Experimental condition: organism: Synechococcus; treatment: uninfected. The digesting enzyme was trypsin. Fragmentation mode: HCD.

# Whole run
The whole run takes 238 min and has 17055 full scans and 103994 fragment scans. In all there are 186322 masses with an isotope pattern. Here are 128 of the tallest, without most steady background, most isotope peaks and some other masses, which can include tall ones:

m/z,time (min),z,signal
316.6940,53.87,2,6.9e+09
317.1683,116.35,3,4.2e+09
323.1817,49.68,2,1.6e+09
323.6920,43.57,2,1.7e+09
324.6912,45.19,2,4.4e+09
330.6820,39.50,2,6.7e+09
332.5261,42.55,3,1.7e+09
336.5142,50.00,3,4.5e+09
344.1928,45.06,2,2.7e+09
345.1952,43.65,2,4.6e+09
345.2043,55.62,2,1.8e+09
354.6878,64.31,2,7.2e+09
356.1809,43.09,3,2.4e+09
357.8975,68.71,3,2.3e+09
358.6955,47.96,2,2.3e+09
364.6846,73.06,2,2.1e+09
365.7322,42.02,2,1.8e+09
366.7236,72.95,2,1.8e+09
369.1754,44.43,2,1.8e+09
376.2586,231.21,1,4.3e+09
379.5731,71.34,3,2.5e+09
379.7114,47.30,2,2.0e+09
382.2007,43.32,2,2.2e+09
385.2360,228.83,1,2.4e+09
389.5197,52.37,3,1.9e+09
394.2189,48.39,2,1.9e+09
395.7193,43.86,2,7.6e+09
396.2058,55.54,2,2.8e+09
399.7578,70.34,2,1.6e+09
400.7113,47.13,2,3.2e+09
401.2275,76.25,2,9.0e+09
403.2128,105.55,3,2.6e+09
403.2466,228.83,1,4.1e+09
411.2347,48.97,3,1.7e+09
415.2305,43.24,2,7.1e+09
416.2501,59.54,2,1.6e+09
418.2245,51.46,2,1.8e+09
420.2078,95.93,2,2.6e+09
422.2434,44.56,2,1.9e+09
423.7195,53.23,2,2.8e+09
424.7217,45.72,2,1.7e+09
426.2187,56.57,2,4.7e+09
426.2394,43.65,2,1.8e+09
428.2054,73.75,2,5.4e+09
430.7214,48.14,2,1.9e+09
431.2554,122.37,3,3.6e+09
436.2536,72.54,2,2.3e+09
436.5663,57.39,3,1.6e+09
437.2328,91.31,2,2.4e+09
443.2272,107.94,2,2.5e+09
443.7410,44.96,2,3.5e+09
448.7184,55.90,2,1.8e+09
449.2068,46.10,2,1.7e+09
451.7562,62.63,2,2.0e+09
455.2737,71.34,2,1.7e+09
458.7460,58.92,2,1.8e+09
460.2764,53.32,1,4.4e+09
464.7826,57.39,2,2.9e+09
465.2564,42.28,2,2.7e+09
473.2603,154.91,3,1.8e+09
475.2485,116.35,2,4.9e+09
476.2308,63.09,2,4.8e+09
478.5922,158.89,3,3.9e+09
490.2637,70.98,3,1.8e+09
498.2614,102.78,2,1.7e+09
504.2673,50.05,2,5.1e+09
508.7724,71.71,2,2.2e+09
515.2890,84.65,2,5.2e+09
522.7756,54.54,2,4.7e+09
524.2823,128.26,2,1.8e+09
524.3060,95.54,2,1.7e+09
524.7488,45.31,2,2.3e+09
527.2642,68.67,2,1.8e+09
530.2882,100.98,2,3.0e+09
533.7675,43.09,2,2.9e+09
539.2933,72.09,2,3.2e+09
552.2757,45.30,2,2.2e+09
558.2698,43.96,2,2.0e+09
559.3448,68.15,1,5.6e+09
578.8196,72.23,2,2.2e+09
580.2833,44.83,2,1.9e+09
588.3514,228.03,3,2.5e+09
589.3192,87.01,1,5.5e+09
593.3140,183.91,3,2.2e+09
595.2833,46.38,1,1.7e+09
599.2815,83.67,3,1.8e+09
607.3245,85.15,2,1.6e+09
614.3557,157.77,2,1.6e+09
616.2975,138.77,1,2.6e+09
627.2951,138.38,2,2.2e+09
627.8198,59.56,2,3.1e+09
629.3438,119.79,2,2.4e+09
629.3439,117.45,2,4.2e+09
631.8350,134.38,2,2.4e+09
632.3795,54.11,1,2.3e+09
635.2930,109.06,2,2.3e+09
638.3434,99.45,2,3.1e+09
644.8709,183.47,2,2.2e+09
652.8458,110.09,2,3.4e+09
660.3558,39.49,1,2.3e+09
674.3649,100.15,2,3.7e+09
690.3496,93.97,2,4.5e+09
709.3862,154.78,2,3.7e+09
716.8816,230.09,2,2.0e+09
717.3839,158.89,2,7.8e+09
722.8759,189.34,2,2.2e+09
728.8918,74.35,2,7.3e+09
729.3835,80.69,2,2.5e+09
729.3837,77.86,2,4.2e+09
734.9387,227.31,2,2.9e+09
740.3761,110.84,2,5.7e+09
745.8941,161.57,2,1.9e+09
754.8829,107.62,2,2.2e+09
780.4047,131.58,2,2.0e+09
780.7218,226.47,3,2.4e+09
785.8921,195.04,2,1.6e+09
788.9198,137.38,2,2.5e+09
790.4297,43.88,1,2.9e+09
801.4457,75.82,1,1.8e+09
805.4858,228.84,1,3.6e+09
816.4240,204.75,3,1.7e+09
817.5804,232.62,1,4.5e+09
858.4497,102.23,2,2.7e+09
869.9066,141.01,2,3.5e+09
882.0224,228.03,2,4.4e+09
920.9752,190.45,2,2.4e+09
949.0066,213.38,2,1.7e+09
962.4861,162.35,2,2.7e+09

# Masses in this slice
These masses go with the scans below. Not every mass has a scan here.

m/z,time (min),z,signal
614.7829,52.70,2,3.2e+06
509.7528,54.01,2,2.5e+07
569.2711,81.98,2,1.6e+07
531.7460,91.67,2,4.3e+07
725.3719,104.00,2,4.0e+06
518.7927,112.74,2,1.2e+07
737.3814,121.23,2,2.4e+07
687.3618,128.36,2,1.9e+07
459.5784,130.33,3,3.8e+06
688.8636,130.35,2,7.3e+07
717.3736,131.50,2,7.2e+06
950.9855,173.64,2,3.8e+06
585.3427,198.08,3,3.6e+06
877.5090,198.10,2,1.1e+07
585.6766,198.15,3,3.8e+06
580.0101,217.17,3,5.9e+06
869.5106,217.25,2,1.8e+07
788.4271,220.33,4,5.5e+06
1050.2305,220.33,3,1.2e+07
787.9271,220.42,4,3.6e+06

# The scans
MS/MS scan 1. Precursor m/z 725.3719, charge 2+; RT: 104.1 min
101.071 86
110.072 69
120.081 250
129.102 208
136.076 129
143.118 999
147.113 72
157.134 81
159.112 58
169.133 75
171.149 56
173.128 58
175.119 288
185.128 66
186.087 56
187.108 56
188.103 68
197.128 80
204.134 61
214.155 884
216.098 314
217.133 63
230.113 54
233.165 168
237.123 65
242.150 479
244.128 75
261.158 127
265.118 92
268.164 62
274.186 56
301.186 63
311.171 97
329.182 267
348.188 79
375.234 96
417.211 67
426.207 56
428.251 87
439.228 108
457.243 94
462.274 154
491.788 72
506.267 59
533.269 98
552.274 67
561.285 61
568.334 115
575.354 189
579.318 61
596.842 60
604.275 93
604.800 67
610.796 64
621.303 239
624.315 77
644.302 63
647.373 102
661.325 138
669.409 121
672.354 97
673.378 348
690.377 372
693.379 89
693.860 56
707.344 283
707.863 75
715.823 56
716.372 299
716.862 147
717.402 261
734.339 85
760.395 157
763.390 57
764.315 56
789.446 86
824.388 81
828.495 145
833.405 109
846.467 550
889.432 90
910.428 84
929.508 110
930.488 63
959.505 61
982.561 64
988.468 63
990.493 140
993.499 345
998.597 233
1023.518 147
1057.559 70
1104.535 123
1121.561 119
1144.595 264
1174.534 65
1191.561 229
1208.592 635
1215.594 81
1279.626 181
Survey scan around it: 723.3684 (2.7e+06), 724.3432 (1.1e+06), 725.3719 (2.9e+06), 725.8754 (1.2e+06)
Ions assigned: immonium Q = 101.071; a1 = 143.118; y1 = 175.119; internal-SQ-CO = 188.103; a2 = 214.155; internal-SQ = 216.098; b2 = 242.150; y2 = 274.186; a3 = 301.186; b3-H2O = 311.171; b3 = 329.182; y3 = 375.234; b4-H2O = 439.228; b4 = 457.243; y10-H2O²⁺ = 552.274; y10²⁺ = 561.285; y5 = 575.354; b5 = 604.275; y11²⁺ = 604.800; y6 = 690.377; parent-H2O²⁺ = 716.372; parent-NH3²⁺ = 716.862; y7 = 789.446; y8 = 846.467; y9-CH4SO = 929.508; b9 = 988.468; y9 = 993.499; y10-CH4SO = 1057.559; y10-NH3 = 1104.535; y10 = 1121.561; y11-CH4SO = 1144.595; y11-NH3 = 1191.561; y11 = 1208.592; y12 = 1279.626
Hits:
#1 [+57.0215]-LASQM[+15.9949]GVDLSTVR, 80%

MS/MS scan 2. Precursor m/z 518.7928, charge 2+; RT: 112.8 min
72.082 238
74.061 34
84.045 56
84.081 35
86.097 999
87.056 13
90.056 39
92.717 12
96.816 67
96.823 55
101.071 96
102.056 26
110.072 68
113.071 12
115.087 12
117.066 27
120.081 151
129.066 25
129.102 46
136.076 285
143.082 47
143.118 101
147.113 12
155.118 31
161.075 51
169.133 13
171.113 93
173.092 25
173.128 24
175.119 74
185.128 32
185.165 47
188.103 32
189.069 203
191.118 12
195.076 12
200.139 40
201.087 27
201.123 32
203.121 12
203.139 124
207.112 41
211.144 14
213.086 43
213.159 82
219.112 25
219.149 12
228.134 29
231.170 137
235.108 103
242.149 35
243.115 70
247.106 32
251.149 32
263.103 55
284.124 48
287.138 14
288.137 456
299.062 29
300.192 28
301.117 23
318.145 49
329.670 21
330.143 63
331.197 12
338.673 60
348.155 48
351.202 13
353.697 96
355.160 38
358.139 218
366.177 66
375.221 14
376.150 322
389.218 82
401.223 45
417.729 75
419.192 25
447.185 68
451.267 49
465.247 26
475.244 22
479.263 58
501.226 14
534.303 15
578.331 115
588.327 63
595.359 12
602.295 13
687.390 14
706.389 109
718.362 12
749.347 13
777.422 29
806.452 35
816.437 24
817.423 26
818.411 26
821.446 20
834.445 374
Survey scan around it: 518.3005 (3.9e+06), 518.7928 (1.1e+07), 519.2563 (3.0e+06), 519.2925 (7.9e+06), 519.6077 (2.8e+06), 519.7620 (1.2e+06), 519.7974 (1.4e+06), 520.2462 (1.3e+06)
Ions assigned: immonium V = 72.082; immonium Q-NH3 = 84.045; immonium L/I = 86.097; y1 = 90.056; immonium Q = 101.071; immonium H = 110.072; y2-H2O = 185.128; y2 = 203.139; y3-H2O = 242.149; b2 = 251.149; y4 = 331.197; b6²⁺ = 353.697; b3 = 366.177; b7²⁺ = 389.218; b8²⁺ = 417.729; a4 = 451.267; internal-HDLV = 465.247; b4 = 479.263; b5 = 578.331; b6 = 706.389; b7 = 777.422; a8 = 806.452; b8-H2O = 816.437; b8-NH3 = 817.423; b8 = 834.445
Hits:
#1 LHDLVQAGLA, 99%

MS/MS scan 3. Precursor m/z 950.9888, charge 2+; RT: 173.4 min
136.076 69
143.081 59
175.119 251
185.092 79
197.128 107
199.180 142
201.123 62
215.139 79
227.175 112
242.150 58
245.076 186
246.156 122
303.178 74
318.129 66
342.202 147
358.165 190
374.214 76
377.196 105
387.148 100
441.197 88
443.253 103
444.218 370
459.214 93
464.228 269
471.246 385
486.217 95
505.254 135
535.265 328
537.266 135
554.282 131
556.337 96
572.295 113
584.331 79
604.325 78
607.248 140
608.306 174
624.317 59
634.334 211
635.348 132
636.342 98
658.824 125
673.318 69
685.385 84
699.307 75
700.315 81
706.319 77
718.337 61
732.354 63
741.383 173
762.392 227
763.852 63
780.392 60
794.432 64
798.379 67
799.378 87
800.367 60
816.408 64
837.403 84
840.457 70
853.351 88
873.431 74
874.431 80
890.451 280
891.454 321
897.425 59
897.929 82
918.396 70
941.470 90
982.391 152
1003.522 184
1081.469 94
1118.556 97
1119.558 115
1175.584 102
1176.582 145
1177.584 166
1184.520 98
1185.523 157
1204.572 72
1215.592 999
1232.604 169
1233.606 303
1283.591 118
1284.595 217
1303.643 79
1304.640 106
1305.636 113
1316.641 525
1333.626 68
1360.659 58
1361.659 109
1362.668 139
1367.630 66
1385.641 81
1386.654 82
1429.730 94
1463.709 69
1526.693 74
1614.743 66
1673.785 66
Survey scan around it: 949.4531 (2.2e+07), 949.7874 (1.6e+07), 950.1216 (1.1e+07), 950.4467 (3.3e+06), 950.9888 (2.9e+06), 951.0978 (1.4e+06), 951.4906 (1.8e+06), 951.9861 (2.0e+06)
Ions assigned: immonium Y = 136.076; y1 = 175.119; a2 = 199.180; b2 = 227.175; y3 = 303.178; b3 = 342.202; y4 = 374.214; a4 = 443.253; b4 = 471.246; y5 = 505.254; a5 = 556.337; b5 = 584.331; y6 = 604.325; y11²⁺ = 608.306; y12²⁺ = 658.824; b6 = 685.385; y7 = 741.383; y15²⁺ = 837.403; y8 = 840.457; parent-H2O²⁺ = 941.470; y9 = 1003.522; y10 = 1118.556; y10 isotope = 1119.558; y11 = 1215.592; y12 = 1316.641; y13 = 1429.730; y15 = 1673.785
Hits:
#1 LLDEITPDYVHVMAAGR picked at isotope +1, 99%

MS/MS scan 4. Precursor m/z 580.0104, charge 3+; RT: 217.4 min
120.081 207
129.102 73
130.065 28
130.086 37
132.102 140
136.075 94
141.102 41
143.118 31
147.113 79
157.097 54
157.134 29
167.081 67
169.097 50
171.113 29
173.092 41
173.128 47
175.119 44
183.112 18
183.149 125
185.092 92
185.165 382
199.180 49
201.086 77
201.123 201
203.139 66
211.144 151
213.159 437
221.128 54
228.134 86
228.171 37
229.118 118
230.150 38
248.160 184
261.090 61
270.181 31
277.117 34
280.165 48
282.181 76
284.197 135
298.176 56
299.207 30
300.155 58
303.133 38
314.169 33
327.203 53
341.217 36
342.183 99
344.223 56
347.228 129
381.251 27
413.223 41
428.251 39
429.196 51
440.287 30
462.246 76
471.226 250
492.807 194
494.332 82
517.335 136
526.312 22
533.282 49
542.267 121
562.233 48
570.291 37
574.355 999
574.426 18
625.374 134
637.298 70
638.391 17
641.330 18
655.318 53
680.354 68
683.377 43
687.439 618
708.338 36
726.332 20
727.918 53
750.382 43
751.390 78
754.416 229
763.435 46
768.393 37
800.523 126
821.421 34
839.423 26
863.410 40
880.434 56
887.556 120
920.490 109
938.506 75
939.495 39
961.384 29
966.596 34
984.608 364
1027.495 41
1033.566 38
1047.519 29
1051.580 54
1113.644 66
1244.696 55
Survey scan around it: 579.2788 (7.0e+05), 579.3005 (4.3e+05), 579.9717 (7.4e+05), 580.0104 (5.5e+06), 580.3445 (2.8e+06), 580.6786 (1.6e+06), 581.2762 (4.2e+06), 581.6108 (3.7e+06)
Ions assigned: y1-H2O = 129.102; y1-NH3 = 130.086; internal-AP-CO = 141.102; internal-LG-CO = 143.118; y1 = 147.113; internal-PS-CO = 157.097; internal-PS-H2O = 167.081; internal-AP = 169.097; internal-LG = 171.113; internal-SI-CO = 173.128; internal-SI-H2O = 183.112; internal-PL-CO = 183.149; internal-PS = 185.092; a2 = 185.165; internal-SI = 201.123; internal-PL = 211.144; b2 = 213.159; internal-LGG = 228.134; y2-H2O = 230.150; y2 = 248.160; internal-ME = 261.090; internal-GIV = 270.181; internal-PSI-H2O = 280.165; internal-LAP = 282.181; b3 = 284.197; internal-PSI = 298.176; internal-GGIV = 327.203; internal-ILGG = 341.217; internal-PLM = 342.183; y7²⁺ = 344.223; y3 = 347.228; b4 = 381.251; internal-APLM = 413.223; internal-PLME = 471.226; y10²⁺ = 492.807; b5 = 494.332; y5 = 517.335; y6 = 574.355; b6 = 625.374; y7 = 687.439; y14²⁺ = 727.918; b7 = 754.416; y15²⁺ = 763.435; y8 = 800.523; y9 = 887.556; b9-H2O = 920.490; b9 = 938.506; y10-H2O = 966.596; y10 = 984.608; b10-H2O = 1033.566; b10 = 1051.580; y11 = 1113.644; y12 = 1244.696
Hits:
#1 VLAPLMEPSILGGIVTK, 99%

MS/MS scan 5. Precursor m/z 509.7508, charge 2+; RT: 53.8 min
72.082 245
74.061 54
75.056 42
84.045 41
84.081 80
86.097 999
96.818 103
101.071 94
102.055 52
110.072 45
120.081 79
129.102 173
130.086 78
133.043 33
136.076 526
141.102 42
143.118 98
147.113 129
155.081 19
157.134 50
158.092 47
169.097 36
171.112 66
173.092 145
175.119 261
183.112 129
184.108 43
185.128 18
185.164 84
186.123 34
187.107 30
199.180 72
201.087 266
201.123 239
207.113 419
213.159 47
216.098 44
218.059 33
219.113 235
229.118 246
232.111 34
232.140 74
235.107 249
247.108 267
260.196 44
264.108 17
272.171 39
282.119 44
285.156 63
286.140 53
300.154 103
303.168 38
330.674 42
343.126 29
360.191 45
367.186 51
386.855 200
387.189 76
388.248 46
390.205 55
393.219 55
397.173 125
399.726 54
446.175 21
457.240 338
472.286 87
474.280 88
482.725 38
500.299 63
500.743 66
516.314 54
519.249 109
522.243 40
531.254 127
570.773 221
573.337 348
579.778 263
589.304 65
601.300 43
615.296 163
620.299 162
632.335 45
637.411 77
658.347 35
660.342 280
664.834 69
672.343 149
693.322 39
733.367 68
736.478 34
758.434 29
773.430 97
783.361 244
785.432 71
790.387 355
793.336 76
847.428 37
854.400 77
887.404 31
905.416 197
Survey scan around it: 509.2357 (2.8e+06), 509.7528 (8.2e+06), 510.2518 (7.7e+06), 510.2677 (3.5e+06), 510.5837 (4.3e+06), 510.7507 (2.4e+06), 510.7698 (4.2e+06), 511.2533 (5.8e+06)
Ions assigned: immonium Q-NH3 = 84.045; immonium K-NH3 = 84.081; immonium L/I = 86.097; immonium Q = 101.071; y1-H2O = 129.102; y1-NH3 = 130.086; immonium C(cam) = 133.043; y1 = 147.113; a2 = 201.123; b2 = 229.118; y2 = 260.196; b3 = 286.140; y7²⁺ = 367.186; b4 = 446.175; parent-H2O²⁺ = 500.743; y5 = 516.314; y6 = 573.337; y7 = 733.367; y8 = 790.387; y9-H2O = 887.404; y9 = 905.416
Hits:
#1 LDGC[+57.0215]GGAQLK, 99%

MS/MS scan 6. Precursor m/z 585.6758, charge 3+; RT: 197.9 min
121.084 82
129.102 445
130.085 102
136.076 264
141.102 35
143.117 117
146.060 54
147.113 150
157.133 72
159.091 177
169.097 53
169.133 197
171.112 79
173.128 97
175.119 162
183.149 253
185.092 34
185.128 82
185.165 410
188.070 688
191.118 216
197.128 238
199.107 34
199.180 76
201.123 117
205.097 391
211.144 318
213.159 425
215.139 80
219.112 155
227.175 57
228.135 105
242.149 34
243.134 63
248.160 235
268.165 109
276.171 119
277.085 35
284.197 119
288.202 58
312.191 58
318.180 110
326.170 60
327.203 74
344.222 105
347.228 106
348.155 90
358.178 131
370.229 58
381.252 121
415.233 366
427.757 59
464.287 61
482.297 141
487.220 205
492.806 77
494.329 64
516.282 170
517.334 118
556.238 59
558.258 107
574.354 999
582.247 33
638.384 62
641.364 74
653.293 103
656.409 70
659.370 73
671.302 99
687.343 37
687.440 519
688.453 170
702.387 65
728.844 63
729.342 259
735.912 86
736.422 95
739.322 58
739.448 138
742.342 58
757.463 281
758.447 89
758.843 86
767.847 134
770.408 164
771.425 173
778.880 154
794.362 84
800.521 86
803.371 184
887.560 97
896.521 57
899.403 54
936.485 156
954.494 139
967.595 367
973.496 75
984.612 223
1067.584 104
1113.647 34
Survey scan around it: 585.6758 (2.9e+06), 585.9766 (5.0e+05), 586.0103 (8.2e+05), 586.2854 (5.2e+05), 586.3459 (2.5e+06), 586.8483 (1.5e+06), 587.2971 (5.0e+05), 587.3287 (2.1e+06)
Ions assigned: y1-H2O = 129.102; y1-NH3 = 130.085; y1 = 147.113; a2 = 185.165; b2 = 213.159; internal-LGG = 228.135; y2 = 248.160; b3 = 284.197; internal-GGIV = 327.203; y7²⁺ = 344.222; y3 = 347.228; internal-PLM[+15.9949] = 358.178; b4 = 381.252; internal-PLM[+15.9949]E = 487.220; y10²⁺ = 492.806; b5 = 494.329; y5 = 517.334; y6 = 574.354; b6 = 641.364; internal-PLM[+15.9949]EPS = 671.302; y7 = 687.440; y14²⁺ = 735.912; b7 = 770.408; y15²⁺ = 771.425; y8 = 800.521; y9 = 887.560; b9-H2O = 936.485; b9 = 954.494; y10 = 984.612; b10 = 1067.584; y11 = 1113.647
Hits:
#1 VLAPLM[+15.9949]EPSILGGIVTK picked at isotope +1, 99%

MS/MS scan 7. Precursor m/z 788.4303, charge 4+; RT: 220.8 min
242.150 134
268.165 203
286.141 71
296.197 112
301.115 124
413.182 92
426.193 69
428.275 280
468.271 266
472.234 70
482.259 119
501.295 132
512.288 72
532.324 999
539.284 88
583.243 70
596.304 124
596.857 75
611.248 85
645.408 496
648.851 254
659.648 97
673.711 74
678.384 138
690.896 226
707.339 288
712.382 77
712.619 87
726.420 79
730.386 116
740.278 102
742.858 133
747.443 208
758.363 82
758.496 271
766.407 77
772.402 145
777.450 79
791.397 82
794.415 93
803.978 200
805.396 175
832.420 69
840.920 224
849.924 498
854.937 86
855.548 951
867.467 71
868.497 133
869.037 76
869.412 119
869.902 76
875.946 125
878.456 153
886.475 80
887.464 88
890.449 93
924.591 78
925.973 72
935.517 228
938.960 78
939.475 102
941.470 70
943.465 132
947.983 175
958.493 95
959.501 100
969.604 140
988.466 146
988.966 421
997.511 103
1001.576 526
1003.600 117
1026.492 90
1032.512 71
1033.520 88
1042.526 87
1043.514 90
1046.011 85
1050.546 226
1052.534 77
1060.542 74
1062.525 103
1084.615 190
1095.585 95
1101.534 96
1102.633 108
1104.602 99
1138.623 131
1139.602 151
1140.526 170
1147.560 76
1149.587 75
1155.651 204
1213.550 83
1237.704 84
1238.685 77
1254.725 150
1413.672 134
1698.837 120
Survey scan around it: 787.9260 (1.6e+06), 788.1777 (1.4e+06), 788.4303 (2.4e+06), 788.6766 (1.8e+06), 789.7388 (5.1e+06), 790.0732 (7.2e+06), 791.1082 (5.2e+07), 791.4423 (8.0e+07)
Ions assigned: b3-H2O = 268.165; internal-VAD = 286.141; internal-PVV = 296.197; internal-N[+0.9840]GQ = 301.115; y7²⁺ = 428.275; internal-PVVAD = 482.259; y4 = 532.324; internal-PVVADN = 596.304; y5 = 645.408; y6 = 758.496; b16-H2O²⁺ = 840.920; b16²⁺ = 849.924; y7 = 855.548; y16-NH3²⁺ = 867.467; b18-NH3²⁺ = 939.475; b18²⁺ = 947.983; y8 = 969.604; b19²⁺ = 997.511; y9 = 1084.615; b11-H2O = 1104.602; y10-NH3 = 1138.623; y20-H2O²⁺ = 1139.602; b22²⁺ = 1147.560; y10 = 1155.651; y11-NH3 = 1237.704; y22-H2O²⁺ = 1238.685; y11 = 1254.725; b16 = 1698.837
Hits:
#1 LTAPSQGTPIRFEN[+0.9840]GQPVVADNPIIPFIR picked at isotope +2, 80%

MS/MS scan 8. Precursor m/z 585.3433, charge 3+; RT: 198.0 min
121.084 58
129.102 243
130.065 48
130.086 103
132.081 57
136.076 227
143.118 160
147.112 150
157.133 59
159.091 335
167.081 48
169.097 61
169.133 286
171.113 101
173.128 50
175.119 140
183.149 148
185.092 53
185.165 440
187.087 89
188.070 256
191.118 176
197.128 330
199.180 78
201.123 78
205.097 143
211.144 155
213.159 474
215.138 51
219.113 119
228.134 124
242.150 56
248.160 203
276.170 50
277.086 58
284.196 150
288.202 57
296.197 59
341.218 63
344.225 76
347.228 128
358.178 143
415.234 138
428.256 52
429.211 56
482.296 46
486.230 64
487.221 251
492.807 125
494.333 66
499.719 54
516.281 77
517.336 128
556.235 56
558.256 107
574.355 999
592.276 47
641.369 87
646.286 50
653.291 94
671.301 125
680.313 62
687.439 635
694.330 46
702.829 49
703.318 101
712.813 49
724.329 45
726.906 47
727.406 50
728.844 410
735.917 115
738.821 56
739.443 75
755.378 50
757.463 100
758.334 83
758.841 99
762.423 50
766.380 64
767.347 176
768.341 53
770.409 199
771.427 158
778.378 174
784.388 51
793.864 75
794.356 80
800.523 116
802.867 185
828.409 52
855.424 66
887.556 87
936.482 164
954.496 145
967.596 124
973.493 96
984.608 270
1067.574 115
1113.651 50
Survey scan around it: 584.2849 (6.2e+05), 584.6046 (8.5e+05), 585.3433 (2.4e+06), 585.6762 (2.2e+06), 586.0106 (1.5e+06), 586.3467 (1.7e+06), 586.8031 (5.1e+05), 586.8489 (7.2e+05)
Against scan 4, this peptide measures about 16.00 Da heavier. Recurring here: scan 4's y6, y7, y7²⁺, y8, y9, y10, y10²⁺ and y11. Shifted by that mass, divided by the ion's charge: scan 4's b6 to 641.369, b7 to 770.409, b9 to 954.496, b10 to 1067.574, y14²⁺ to 735.917.
Ions assigned: y1-H2O = 129.102; y1-NH3 = 130.086; internal-LG-CO = 143.118; y1 = 147.112; internal-PS-H2O = 167.081; internal-AP = 169.097; internal-LG = 171.113; internal-SI-CO = 173.128; internal-PL-CO = 183.149; internal-PS = 185.092; a2 = 185.165; internal-SI = 201.123; internal-PL = 211.144; b2 = 213.159; internal-LGG = 228.134; y2 = 248.160; internal-M[+15.9949]E = 277.086; b3 = 284.196; internal-ILGG = 341.218; y7²⁺ = 344.225; y3 = 347.228; internal-PLM[+15.9949] = 358.178; internal-PLM[+15.9949]E = 487.221; y10²⁺ = 492.807; b5 = 494.333; y5 = 517.336; y6 = 574.355; b6 = 641.369; y7 = 687.439; y14-H2O²⁺ = 726.906; y14-NH3²⁺ = 727.406; y14²⁺ = 735.917; y15-H2O²⁺ = 762.423; b7 = 770.409; y15²⁺ = 771.427; y8 = 800.523; y9 = 887.556; b9-H2O = 936.482; b9 = 954.496; y10 = 984.608; b10 = 1067.574; y11 = 1113.651
Hits:
#1 VLAPLM[+15.9949]EPSILGGIVTK, 99%

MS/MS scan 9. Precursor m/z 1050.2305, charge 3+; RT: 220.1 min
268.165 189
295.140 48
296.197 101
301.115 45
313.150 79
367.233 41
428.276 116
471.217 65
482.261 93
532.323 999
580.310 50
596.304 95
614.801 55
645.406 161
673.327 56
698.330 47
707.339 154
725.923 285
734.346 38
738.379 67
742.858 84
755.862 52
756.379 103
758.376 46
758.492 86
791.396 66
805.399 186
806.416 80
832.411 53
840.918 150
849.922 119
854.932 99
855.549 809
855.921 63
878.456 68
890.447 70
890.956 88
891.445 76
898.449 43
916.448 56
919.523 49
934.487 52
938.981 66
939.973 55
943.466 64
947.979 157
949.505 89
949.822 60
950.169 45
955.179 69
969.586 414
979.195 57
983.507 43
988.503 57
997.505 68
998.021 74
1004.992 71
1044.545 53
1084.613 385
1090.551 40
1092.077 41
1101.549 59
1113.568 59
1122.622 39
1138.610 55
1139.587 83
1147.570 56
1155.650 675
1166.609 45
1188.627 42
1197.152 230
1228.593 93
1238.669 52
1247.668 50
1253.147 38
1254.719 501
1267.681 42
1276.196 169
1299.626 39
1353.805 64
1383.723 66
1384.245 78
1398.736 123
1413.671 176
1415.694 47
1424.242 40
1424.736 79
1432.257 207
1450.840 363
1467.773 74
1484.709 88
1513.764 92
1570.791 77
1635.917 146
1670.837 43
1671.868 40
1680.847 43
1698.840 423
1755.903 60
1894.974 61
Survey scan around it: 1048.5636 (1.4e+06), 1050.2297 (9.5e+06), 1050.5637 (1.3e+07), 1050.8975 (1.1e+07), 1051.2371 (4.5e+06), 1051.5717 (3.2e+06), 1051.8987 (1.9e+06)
Ions assigned: b3-H2O = 268.165; internal-PSQ-H2O = 295.140; internal-PVV = 296.197; internal-N[+0.9840]GQ = 301.115; internal-PSQ = 313.150; internal-PVVA = 367.233; y7²⁺ = 428.276; internal-PSQGT = 471.217; internal-PVVAD = 482.261; y4 = 532.323; b6-H2O = 580.310; internal-PVVADN = 596.304; y5 = 645.406; y13²⁺ = 725.923; b8-H2O = 738.379; b8 = 756.379; y6 = 758.492; b16-H2O²⁺ = 840.918; b16²⁺ = 849.922; y7 = 855.549; b17²⁺ = 898.449; b18-H2O²⁺ = 938.981; b18²⁺ = 947.979; b10-NH3 = 949.505; y26³⁺ = 955.179; y8 = 969.586; b19-H2O²⁺ = 988.503; parent-NH3³⁺ = 1044.545; y9 = 1084.613; b21²⁺ = 1090.551; y19²⁺ = 1092.077; b11 = 1122.622; y10-NH3 = 1138.610; b22²⁺ = 1147.570; y10 = 1155.650; y21-NH3²⁺ = 1188.627; y21²⁺ = 1197.152; y22-H2O²⁺ = 1238.669; y22²⁺ = 1247.668; y11 = 1254.719; y23-NH3²⁺ = 1267.681; y23²⁺ = 1276.196; y25²⁺ = 1383.723; b13 = 1398.736; y26²⁺ = 1432.257; y13 = 1450.840; y27²⁺ = 1467.773; b14 = 1513.764; b15 = 1570.791; y15 = 1635.917; a16 = 1670.837; b16-H2O = 1680.847; b16 = 1698.840; b18 = 1894.974
Hits:
#1 LTAPSQGTPIRFEN[+0.9840]GQPVVADNPIIPFIR, 99%

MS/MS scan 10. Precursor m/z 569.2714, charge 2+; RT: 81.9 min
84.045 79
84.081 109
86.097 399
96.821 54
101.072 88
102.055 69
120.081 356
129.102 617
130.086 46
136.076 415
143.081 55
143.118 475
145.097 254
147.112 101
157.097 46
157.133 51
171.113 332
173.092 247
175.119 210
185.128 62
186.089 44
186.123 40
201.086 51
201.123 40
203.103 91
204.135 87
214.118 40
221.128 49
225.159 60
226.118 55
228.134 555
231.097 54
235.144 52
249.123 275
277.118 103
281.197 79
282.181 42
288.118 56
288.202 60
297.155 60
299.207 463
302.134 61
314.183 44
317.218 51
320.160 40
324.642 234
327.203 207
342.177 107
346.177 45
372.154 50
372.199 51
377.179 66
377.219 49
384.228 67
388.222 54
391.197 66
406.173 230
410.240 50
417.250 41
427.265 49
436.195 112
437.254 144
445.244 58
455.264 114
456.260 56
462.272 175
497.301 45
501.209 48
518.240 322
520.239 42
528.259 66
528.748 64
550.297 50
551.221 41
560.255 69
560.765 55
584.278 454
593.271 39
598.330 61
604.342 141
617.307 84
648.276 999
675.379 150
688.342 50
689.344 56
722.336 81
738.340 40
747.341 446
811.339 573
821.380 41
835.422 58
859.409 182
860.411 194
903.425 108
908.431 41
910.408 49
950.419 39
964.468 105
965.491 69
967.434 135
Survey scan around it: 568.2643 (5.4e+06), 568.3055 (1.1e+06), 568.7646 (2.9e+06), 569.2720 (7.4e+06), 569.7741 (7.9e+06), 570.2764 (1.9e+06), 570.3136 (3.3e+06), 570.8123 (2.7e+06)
Ions assigned: immonium L/I = 86.097; immonium Y = 136.076; a2 = 143.118; b2 = 171.113; y1 = 175.119; b3 = 228.134; a4 = 299.207; internal-GVY = 320.160; y5²⁺ = 324.642; b4 = 327.203; y3-CH4SO = 372.199; y6²⁺ = 406.173; y3 = 436.195; y4 = 551.221; y5-CH4SO = 584.278; y5 = 648.276; y6-CH4SO = 747.341; y6 = 811.339; y8-CH4SO = 903.425; y7 = 910.408; y8 = 967.434
Hits:
#1 GLGVYPDNM[+15.9949]R, 99%

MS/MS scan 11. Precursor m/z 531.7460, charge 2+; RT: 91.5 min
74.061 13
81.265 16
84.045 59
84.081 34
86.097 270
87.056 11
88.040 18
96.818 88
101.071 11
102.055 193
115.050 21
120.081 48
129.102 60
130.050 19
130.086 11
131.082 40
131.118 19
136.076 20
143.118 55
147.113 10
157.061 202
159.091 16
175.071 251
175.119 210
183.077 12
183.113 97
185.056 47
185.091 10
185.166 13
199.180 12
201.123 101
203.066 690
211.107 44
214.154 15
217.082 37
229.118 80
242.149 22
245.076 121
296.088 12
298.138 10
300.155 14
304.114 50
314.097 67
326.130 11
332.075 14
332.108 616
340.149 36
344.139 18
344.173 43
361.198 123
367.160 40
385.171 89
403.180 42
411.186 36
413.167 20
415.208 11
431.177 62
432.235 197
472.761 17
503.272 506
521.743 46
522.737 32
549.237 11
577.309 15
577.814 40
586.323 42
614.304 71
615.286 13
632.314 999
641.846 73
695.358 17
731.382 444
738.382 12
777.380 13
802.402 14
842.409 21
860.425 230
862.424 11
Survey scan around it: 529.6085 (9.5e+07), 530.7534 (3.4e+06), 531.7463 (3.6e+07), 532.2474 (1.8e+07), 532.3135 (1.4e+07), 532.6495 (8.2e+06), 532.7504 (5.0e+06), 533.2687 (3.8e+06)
Ions assigned: immonium E-H2O = 84.045; immonium D = 88.040; immonium E = 102.055; immonium W = 159.091; a2 = 175.071; y1 = 175.119; b2-H2O = 185.056; internal-EV-CO = 201.123; b2 = 203.066; internal-EV-H2O = 211.107; internal-DE-CO = 217.082; internal-EV = 229.118; internal-DE = 245.076; internal-VEA = 300.155; a3 = 304.114; b3-H2O = 314.097; b3 = 332.108; y2-NH3 = 344.173; y2 = 361.198; a4 = 403.180; b4-H2O = 413.167; y3-NH3 = 415.208; b4 = 431.177; y3 = 432.235; y4 = 503.272; parent-H2O²⁺ = 522.737; y5-H2O = 614.304; y5-NH3 = 615.286; y5 = 632.314; y6 = 731.382; y7-H2O = 842.409; y7 = 860.425
Hits:
#1 SDEVEAAWR, 99%

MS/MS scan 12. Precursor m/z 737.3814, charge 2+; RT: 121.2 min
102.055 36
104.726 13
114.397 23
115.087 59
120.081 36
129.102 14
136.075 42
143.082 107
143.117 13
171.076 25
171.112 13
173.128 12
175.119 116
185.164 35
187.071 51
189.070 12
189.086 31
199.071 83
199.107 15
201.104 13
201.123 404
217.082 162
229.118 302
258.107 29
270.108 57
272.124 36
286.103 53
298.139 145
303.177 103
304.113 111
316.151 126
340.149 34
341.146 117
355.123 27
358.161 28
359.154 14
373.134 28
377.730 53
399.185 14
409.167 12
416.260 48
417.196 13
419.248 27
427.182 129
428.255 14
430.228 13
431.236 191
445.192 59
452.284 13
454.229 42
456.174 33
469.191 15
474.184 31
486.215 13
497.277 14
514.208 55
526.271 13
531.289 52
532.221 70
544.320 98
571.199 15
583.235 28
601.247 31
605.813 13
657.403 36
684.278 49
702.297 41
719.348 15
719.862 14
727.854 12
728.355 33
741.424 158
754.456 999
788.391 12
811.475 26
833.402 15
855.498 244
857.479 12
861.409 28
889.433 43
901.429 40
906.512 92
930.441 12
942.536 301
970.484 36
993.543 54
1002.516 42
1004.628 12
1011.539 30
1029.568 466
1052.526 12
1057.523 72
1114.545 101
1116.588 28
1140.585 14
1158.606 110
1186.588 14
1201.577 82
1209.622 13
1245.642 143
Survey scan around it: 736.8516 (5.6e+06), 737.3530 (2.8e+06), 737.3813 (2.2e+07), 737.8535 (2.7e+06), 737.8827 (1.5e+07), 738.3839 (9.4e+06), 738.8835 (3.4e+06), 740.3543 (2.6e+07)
Ions assigned: immonium E = 102.055; internal-ST-H2O = 171.076; internal-TP-CO = 171.112; y1 = 175.119; internal-ST = 189.086; internal-SE-H2O = 199.071; internal-TP = 199.107; a2 = 201.123; internal-SE = 217.082; b2 = 229.118; internal-SES-H2O = 286.103; b3-H2O = 298.139; y2 = 303.177; internal-SES = 304.113; b3 = 316.151; y6²⁺ = 377.730; a4 = 417.196; y7-H2O²⁺ = 419.248; b4-H2O = 427.182; y7²⁺ = 428.255; y3 = 431.236; b4 = 445.192; internal-PLLQ = 452.284; b5 = 532.221; y4 = 544.320; b6-H2O = 601.247; y5 = 657.403; b7-H2O = 702.297; y6 = 754.456; y7 = 855.498; b9 = 930.441; y8 = 942.536; y9 = 1029.568; y10 = 1158.606; y11 = 1245.642
Hits:
#1 DLSESSTPLLQQR, 99%
Likely interfering peptide: AAESGSDNPLDQLR (2+, m/z 736.85): b2 = 143.082; b3 = 272.124; b4 = 359.154; y3 = 416.260; y4 = 531.289; y6 = 741.424; y9 = 1057.523; y10 = 1114.545; y11 = 1201.577

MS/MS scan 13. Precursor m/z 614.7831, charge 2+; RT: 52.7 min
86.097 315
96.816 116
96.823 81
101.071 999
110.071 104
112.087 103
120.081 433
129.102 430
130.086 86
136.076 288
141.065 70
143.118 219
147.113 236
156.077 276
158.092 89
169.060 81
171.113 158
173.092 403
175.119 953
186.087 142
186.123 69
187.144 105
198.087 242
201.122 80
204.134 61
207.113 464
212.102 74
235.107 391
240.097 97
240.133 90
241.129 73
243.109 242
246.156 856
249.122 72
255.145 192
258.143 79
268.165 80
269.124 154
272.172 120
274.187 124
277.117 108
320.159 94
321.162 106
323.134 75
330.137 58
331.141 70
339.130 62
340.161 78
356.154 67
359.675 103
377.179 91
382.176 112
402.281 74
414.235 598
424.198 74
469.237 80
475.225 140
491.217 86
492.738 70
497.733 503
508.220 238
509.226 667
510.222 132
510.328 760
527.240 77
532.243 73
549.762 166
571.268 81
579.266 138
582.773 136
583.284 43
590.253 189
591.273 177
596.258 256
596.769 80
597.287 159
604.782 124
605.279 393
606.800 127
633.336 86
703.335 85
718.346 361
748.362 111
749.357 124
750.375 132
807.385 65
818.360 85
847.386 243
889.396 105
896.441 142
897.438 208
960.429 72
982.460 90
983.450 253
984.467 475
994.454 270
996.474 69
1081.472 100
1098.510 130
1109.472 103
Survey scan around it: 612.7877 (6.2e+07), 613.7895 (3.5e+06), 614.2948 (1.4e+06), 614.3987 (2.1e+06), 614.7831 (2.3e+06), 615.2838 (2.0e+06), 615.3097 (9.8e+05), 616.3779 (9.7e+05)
Ions assigned: immonium R-NH3 = 112.087; immonium F = 120.081; immonium Y = 136.076; y1-NH3 = 158.092; y1 = 175.119; a2 = 207.113; b2 = 235.107; y2 = 246.156; b5²⁺ = 320.159; y6²⁺ = 359.675; b3 = 382.176; y7²⁺ = 424.198; y4 = 475.225; y8²⁺ = 497.733; y9²⁺ = 579.266; y5 = 590.253; y6 = 718.346; y7 = 847.386; y8 = 994.454
Hits:
#1 AYFEKDNDAR, 99%

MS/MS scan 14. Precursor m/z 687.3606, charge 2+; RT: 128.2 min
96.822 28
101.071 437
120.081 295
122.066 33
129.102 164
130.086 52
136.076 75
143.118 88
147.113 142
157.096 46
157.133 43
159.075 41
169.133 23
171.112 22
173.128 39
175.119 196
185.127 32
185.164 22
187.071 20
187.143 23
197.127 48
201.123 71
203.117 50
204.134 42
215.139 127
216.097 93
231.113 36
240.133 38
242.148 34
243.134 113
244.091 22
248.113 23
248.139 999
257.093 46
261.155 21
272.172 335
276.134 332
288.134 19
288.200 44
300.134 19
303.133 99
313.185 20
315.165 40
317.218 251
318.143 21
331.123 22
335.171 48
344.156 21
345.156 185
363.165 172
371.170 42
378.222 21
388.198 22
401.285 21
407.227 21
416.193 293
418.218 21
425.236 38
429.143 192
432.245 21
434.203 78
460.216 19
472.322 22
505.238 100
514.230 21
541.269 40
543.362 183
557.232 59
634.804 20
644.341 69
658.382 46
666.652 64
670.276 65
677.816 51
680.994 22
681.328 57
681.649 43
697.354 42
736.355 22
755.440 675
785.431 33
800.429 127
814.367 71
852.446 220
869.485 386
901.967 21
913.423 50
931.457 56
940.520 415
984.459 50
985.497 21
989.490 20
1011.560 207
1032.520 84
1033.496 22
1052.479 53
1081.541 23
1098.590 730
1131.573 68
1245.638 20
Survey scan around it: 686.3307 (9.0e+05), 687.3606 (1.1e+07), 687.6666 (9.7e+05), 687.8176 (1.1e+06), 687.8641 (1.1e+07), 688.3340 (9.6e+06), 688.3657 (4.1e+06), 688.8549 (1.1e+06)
Ions assigned: y1 = 175.119; a2 = 215.139; b2 = 243.134; y2 = 272.172; b4-H2O = 425.236; y6 = 644.341; y8 = 800.429; y9 = 931.457; y10 = 1032.520; y11 = 1131.573
Hits:
#1 EIVTMGVTGVDPR, 40%

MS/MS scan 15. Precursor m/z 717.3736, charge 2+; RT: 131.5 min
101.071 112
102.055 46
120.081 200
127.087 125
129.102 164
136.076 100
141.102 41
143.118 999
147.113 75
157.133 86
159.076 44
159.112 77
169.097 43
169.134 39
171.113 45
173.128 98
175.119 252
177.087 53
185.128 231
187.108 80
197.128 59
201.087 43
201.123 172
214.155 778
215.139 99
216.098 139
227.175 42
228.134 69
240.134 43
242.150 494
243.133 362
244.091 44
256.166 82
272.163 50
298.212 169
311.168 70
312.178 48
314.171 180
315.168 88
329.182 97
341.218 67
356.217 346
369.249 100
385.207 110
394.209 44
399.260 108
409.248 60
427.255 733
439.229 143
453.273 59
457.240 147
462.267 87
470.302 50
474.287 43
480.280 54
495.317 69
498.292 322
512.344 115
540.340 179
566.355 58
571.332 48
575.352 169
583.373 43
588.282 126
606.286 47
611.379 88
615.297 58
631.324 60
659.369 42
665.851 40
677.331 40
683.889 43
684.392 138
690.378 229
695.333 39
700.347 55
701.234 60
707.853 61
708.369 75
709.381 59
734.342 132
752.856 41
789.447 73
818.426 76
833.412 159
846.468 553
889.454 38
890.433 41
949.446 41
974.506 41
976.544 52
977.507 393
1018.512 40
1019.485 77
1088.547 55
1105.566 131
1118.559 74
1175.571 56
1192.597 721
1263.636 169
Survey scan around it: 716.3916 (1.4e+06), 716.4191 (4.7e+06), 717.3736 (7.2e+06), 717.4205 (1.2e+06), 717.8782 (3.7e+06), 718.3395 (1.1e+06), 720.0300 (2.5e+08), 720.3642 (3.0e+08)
Ions assigned: immonium Q = 101.071; a1 = 143.118; internal-AS = 159.076; b1 = 171.113; internal-LS-CO = 173.128; y1 = 175.119; internal-LS = 201.123; a2 = 214.155; internal-SQ = 216.098; b2 = 242.150; b3-H2O = 311.168; b3 = 329.182; internal-GVDL = 385.207; b4-H2O = 439.229; b4 = 457.240; y4 = 462.267; y5 = 575.352; b5 = 588.282; y6 = 690.378; parent-H2O²⁺ = 708.369; y7 = 789.447; y8 = 846.468; y9 = 977.507; y10-NH3 = 1088.547; y10 = 1105.566; y11-NH3 = 1175.571; y11 = 1192.597; y12 = 1263.636
Hits:
#1 [+57.0215]-LASQMGVDLSTVR, 85%

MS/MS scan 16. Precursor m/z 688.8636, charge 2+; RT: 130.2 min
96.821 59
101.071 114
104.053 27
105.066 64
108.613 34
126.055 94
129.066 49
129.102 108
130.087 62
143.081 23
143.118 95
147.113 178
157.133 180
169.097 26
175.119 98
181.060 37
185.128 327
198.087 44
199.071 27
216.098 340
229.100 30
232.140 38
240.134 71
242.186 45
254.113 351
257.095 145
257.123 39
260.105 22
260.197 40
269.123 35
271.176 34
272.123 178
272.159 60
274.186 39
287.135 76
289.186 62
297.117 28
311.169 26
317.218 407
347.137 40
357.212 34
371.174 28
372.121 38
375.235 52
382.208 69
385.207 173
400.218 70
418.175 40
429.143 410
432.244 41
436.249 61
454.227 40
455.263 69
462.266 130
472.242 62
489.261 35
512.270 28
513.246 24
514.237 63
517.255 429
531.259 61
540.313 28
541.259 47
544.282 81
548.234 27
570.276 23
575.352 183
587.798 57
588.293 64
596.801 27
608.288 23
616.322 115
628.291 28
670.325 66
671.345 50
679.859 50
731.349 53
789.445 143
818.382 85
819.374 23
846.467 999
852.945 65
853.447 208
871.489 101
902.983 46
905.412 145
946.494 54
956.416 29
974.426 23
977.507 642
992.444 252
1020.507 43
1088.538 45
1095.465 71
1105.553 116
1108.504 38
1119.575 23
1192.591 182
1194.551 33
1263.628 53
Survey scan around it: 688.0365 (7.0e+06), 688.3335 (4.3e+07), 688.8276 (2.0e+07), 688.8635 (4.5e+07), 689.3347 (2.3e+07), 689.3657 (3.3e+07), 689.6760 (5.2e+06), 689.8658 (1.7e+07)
Against scan 15, this peptide measures about 57.02 Da lighter. Shared peaks include that scan's y4, y5, y7, y8, y9, y10, y11 and y12. Moved by the same mass: that scan's b2 to 185.128, b3 to 272.159, b4 to 400.218, b5 to 531.259.
Ions assigned: immonium Q = 101.071; immonium M = 104.053; a2 = 157.133; y1 = 175.119; b2 = 185.128; internal-ASQ-H2O = 269.123; internal-GVD = 272.123; b3 = 272.159; y2 = 274.186; internal-ASQ = 287.135; internal-SQM = 347.137; y3 = 375.235; b4-H2O = 382.208; internal-GVDL = 385.207; b4 = 400.218; internal-ASQM = 418.175; y4 = 462.266; y9²⁺ = 489.261; b5-H2O = 513.246; b5-NH3 = 514.237; b5 = 531.259; y10-H2O²⁺ = 544.282; b6-H2O = 570.276; y5 = 575.352; y11-H2O²⁺ = 587.798; y11-NH3²⁺ = 588.293; y11²⁺ = 596.801; b7-NH3 = 670.325; parent-H2O²⁺ = 679.859; y7 = 789.445; y8 = 846.467; y9 = 977.507; y10-NH3 = 1088.538; y10 = 1105.553; y11 = 1192.591; y12 = 1263.628
Hits:
#1 LASQMGVDLSTVR, 99%

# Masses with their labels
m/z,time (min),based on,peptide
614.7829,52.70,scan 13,AYFEKDNDAR
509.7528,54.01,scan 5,LDGC[+57.0215]GGAQLK
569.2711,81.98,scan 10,GLGVYPDNM[+15.9949]R
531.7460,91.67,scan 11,SDEVEAAWR
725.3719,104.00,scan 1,[+57.0215]-LASQM[+15.9949]GVDLSTVR (uncertain)
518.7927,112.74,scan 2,LHDLVQAGLA
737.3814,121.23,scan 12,DLSESSTPLLQQR
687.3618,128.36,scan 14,EIVTMGVTGVDPR (only a guess)
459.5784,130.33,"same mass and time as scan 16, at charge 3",LASQMGVDLSTVR
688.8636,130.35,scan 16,LASQMGVDLSTVR
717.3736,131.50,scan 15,[+57.0215]-LASQMGVDLSTVR
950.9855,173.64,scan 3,LLDEITPDYVHVMAAGR picked at isotope +1
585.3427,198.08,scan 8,VLAPLM[+15.9949]EPSILGGIVTK
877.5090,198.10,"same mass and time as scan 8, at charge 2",VLAPLM[+15.9949]EPSILGGIVTK
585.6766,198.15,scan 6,VLAPLM[+15.9949]EPSILGGIVTK picked at isotope +1
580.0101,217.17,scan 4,VLAPLMEPSILGGIVTK
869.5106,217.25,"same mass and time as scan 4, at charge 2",VLAPLMEPSILGGIVTK
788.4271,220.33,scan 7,LTAPSQGTPIRFEN[+0.9840]GQPVVADNPIIPFIR picked at isotope +2 (uncertain)
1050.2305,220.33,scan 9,LTAPSQGTPIRFEN[+0.9840]GQPVVADNPIIPFIR
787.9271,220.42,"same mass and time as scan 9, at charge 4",LTAPSQGTPIRFEN[+0.9840]GQPVVADNPIIPFIR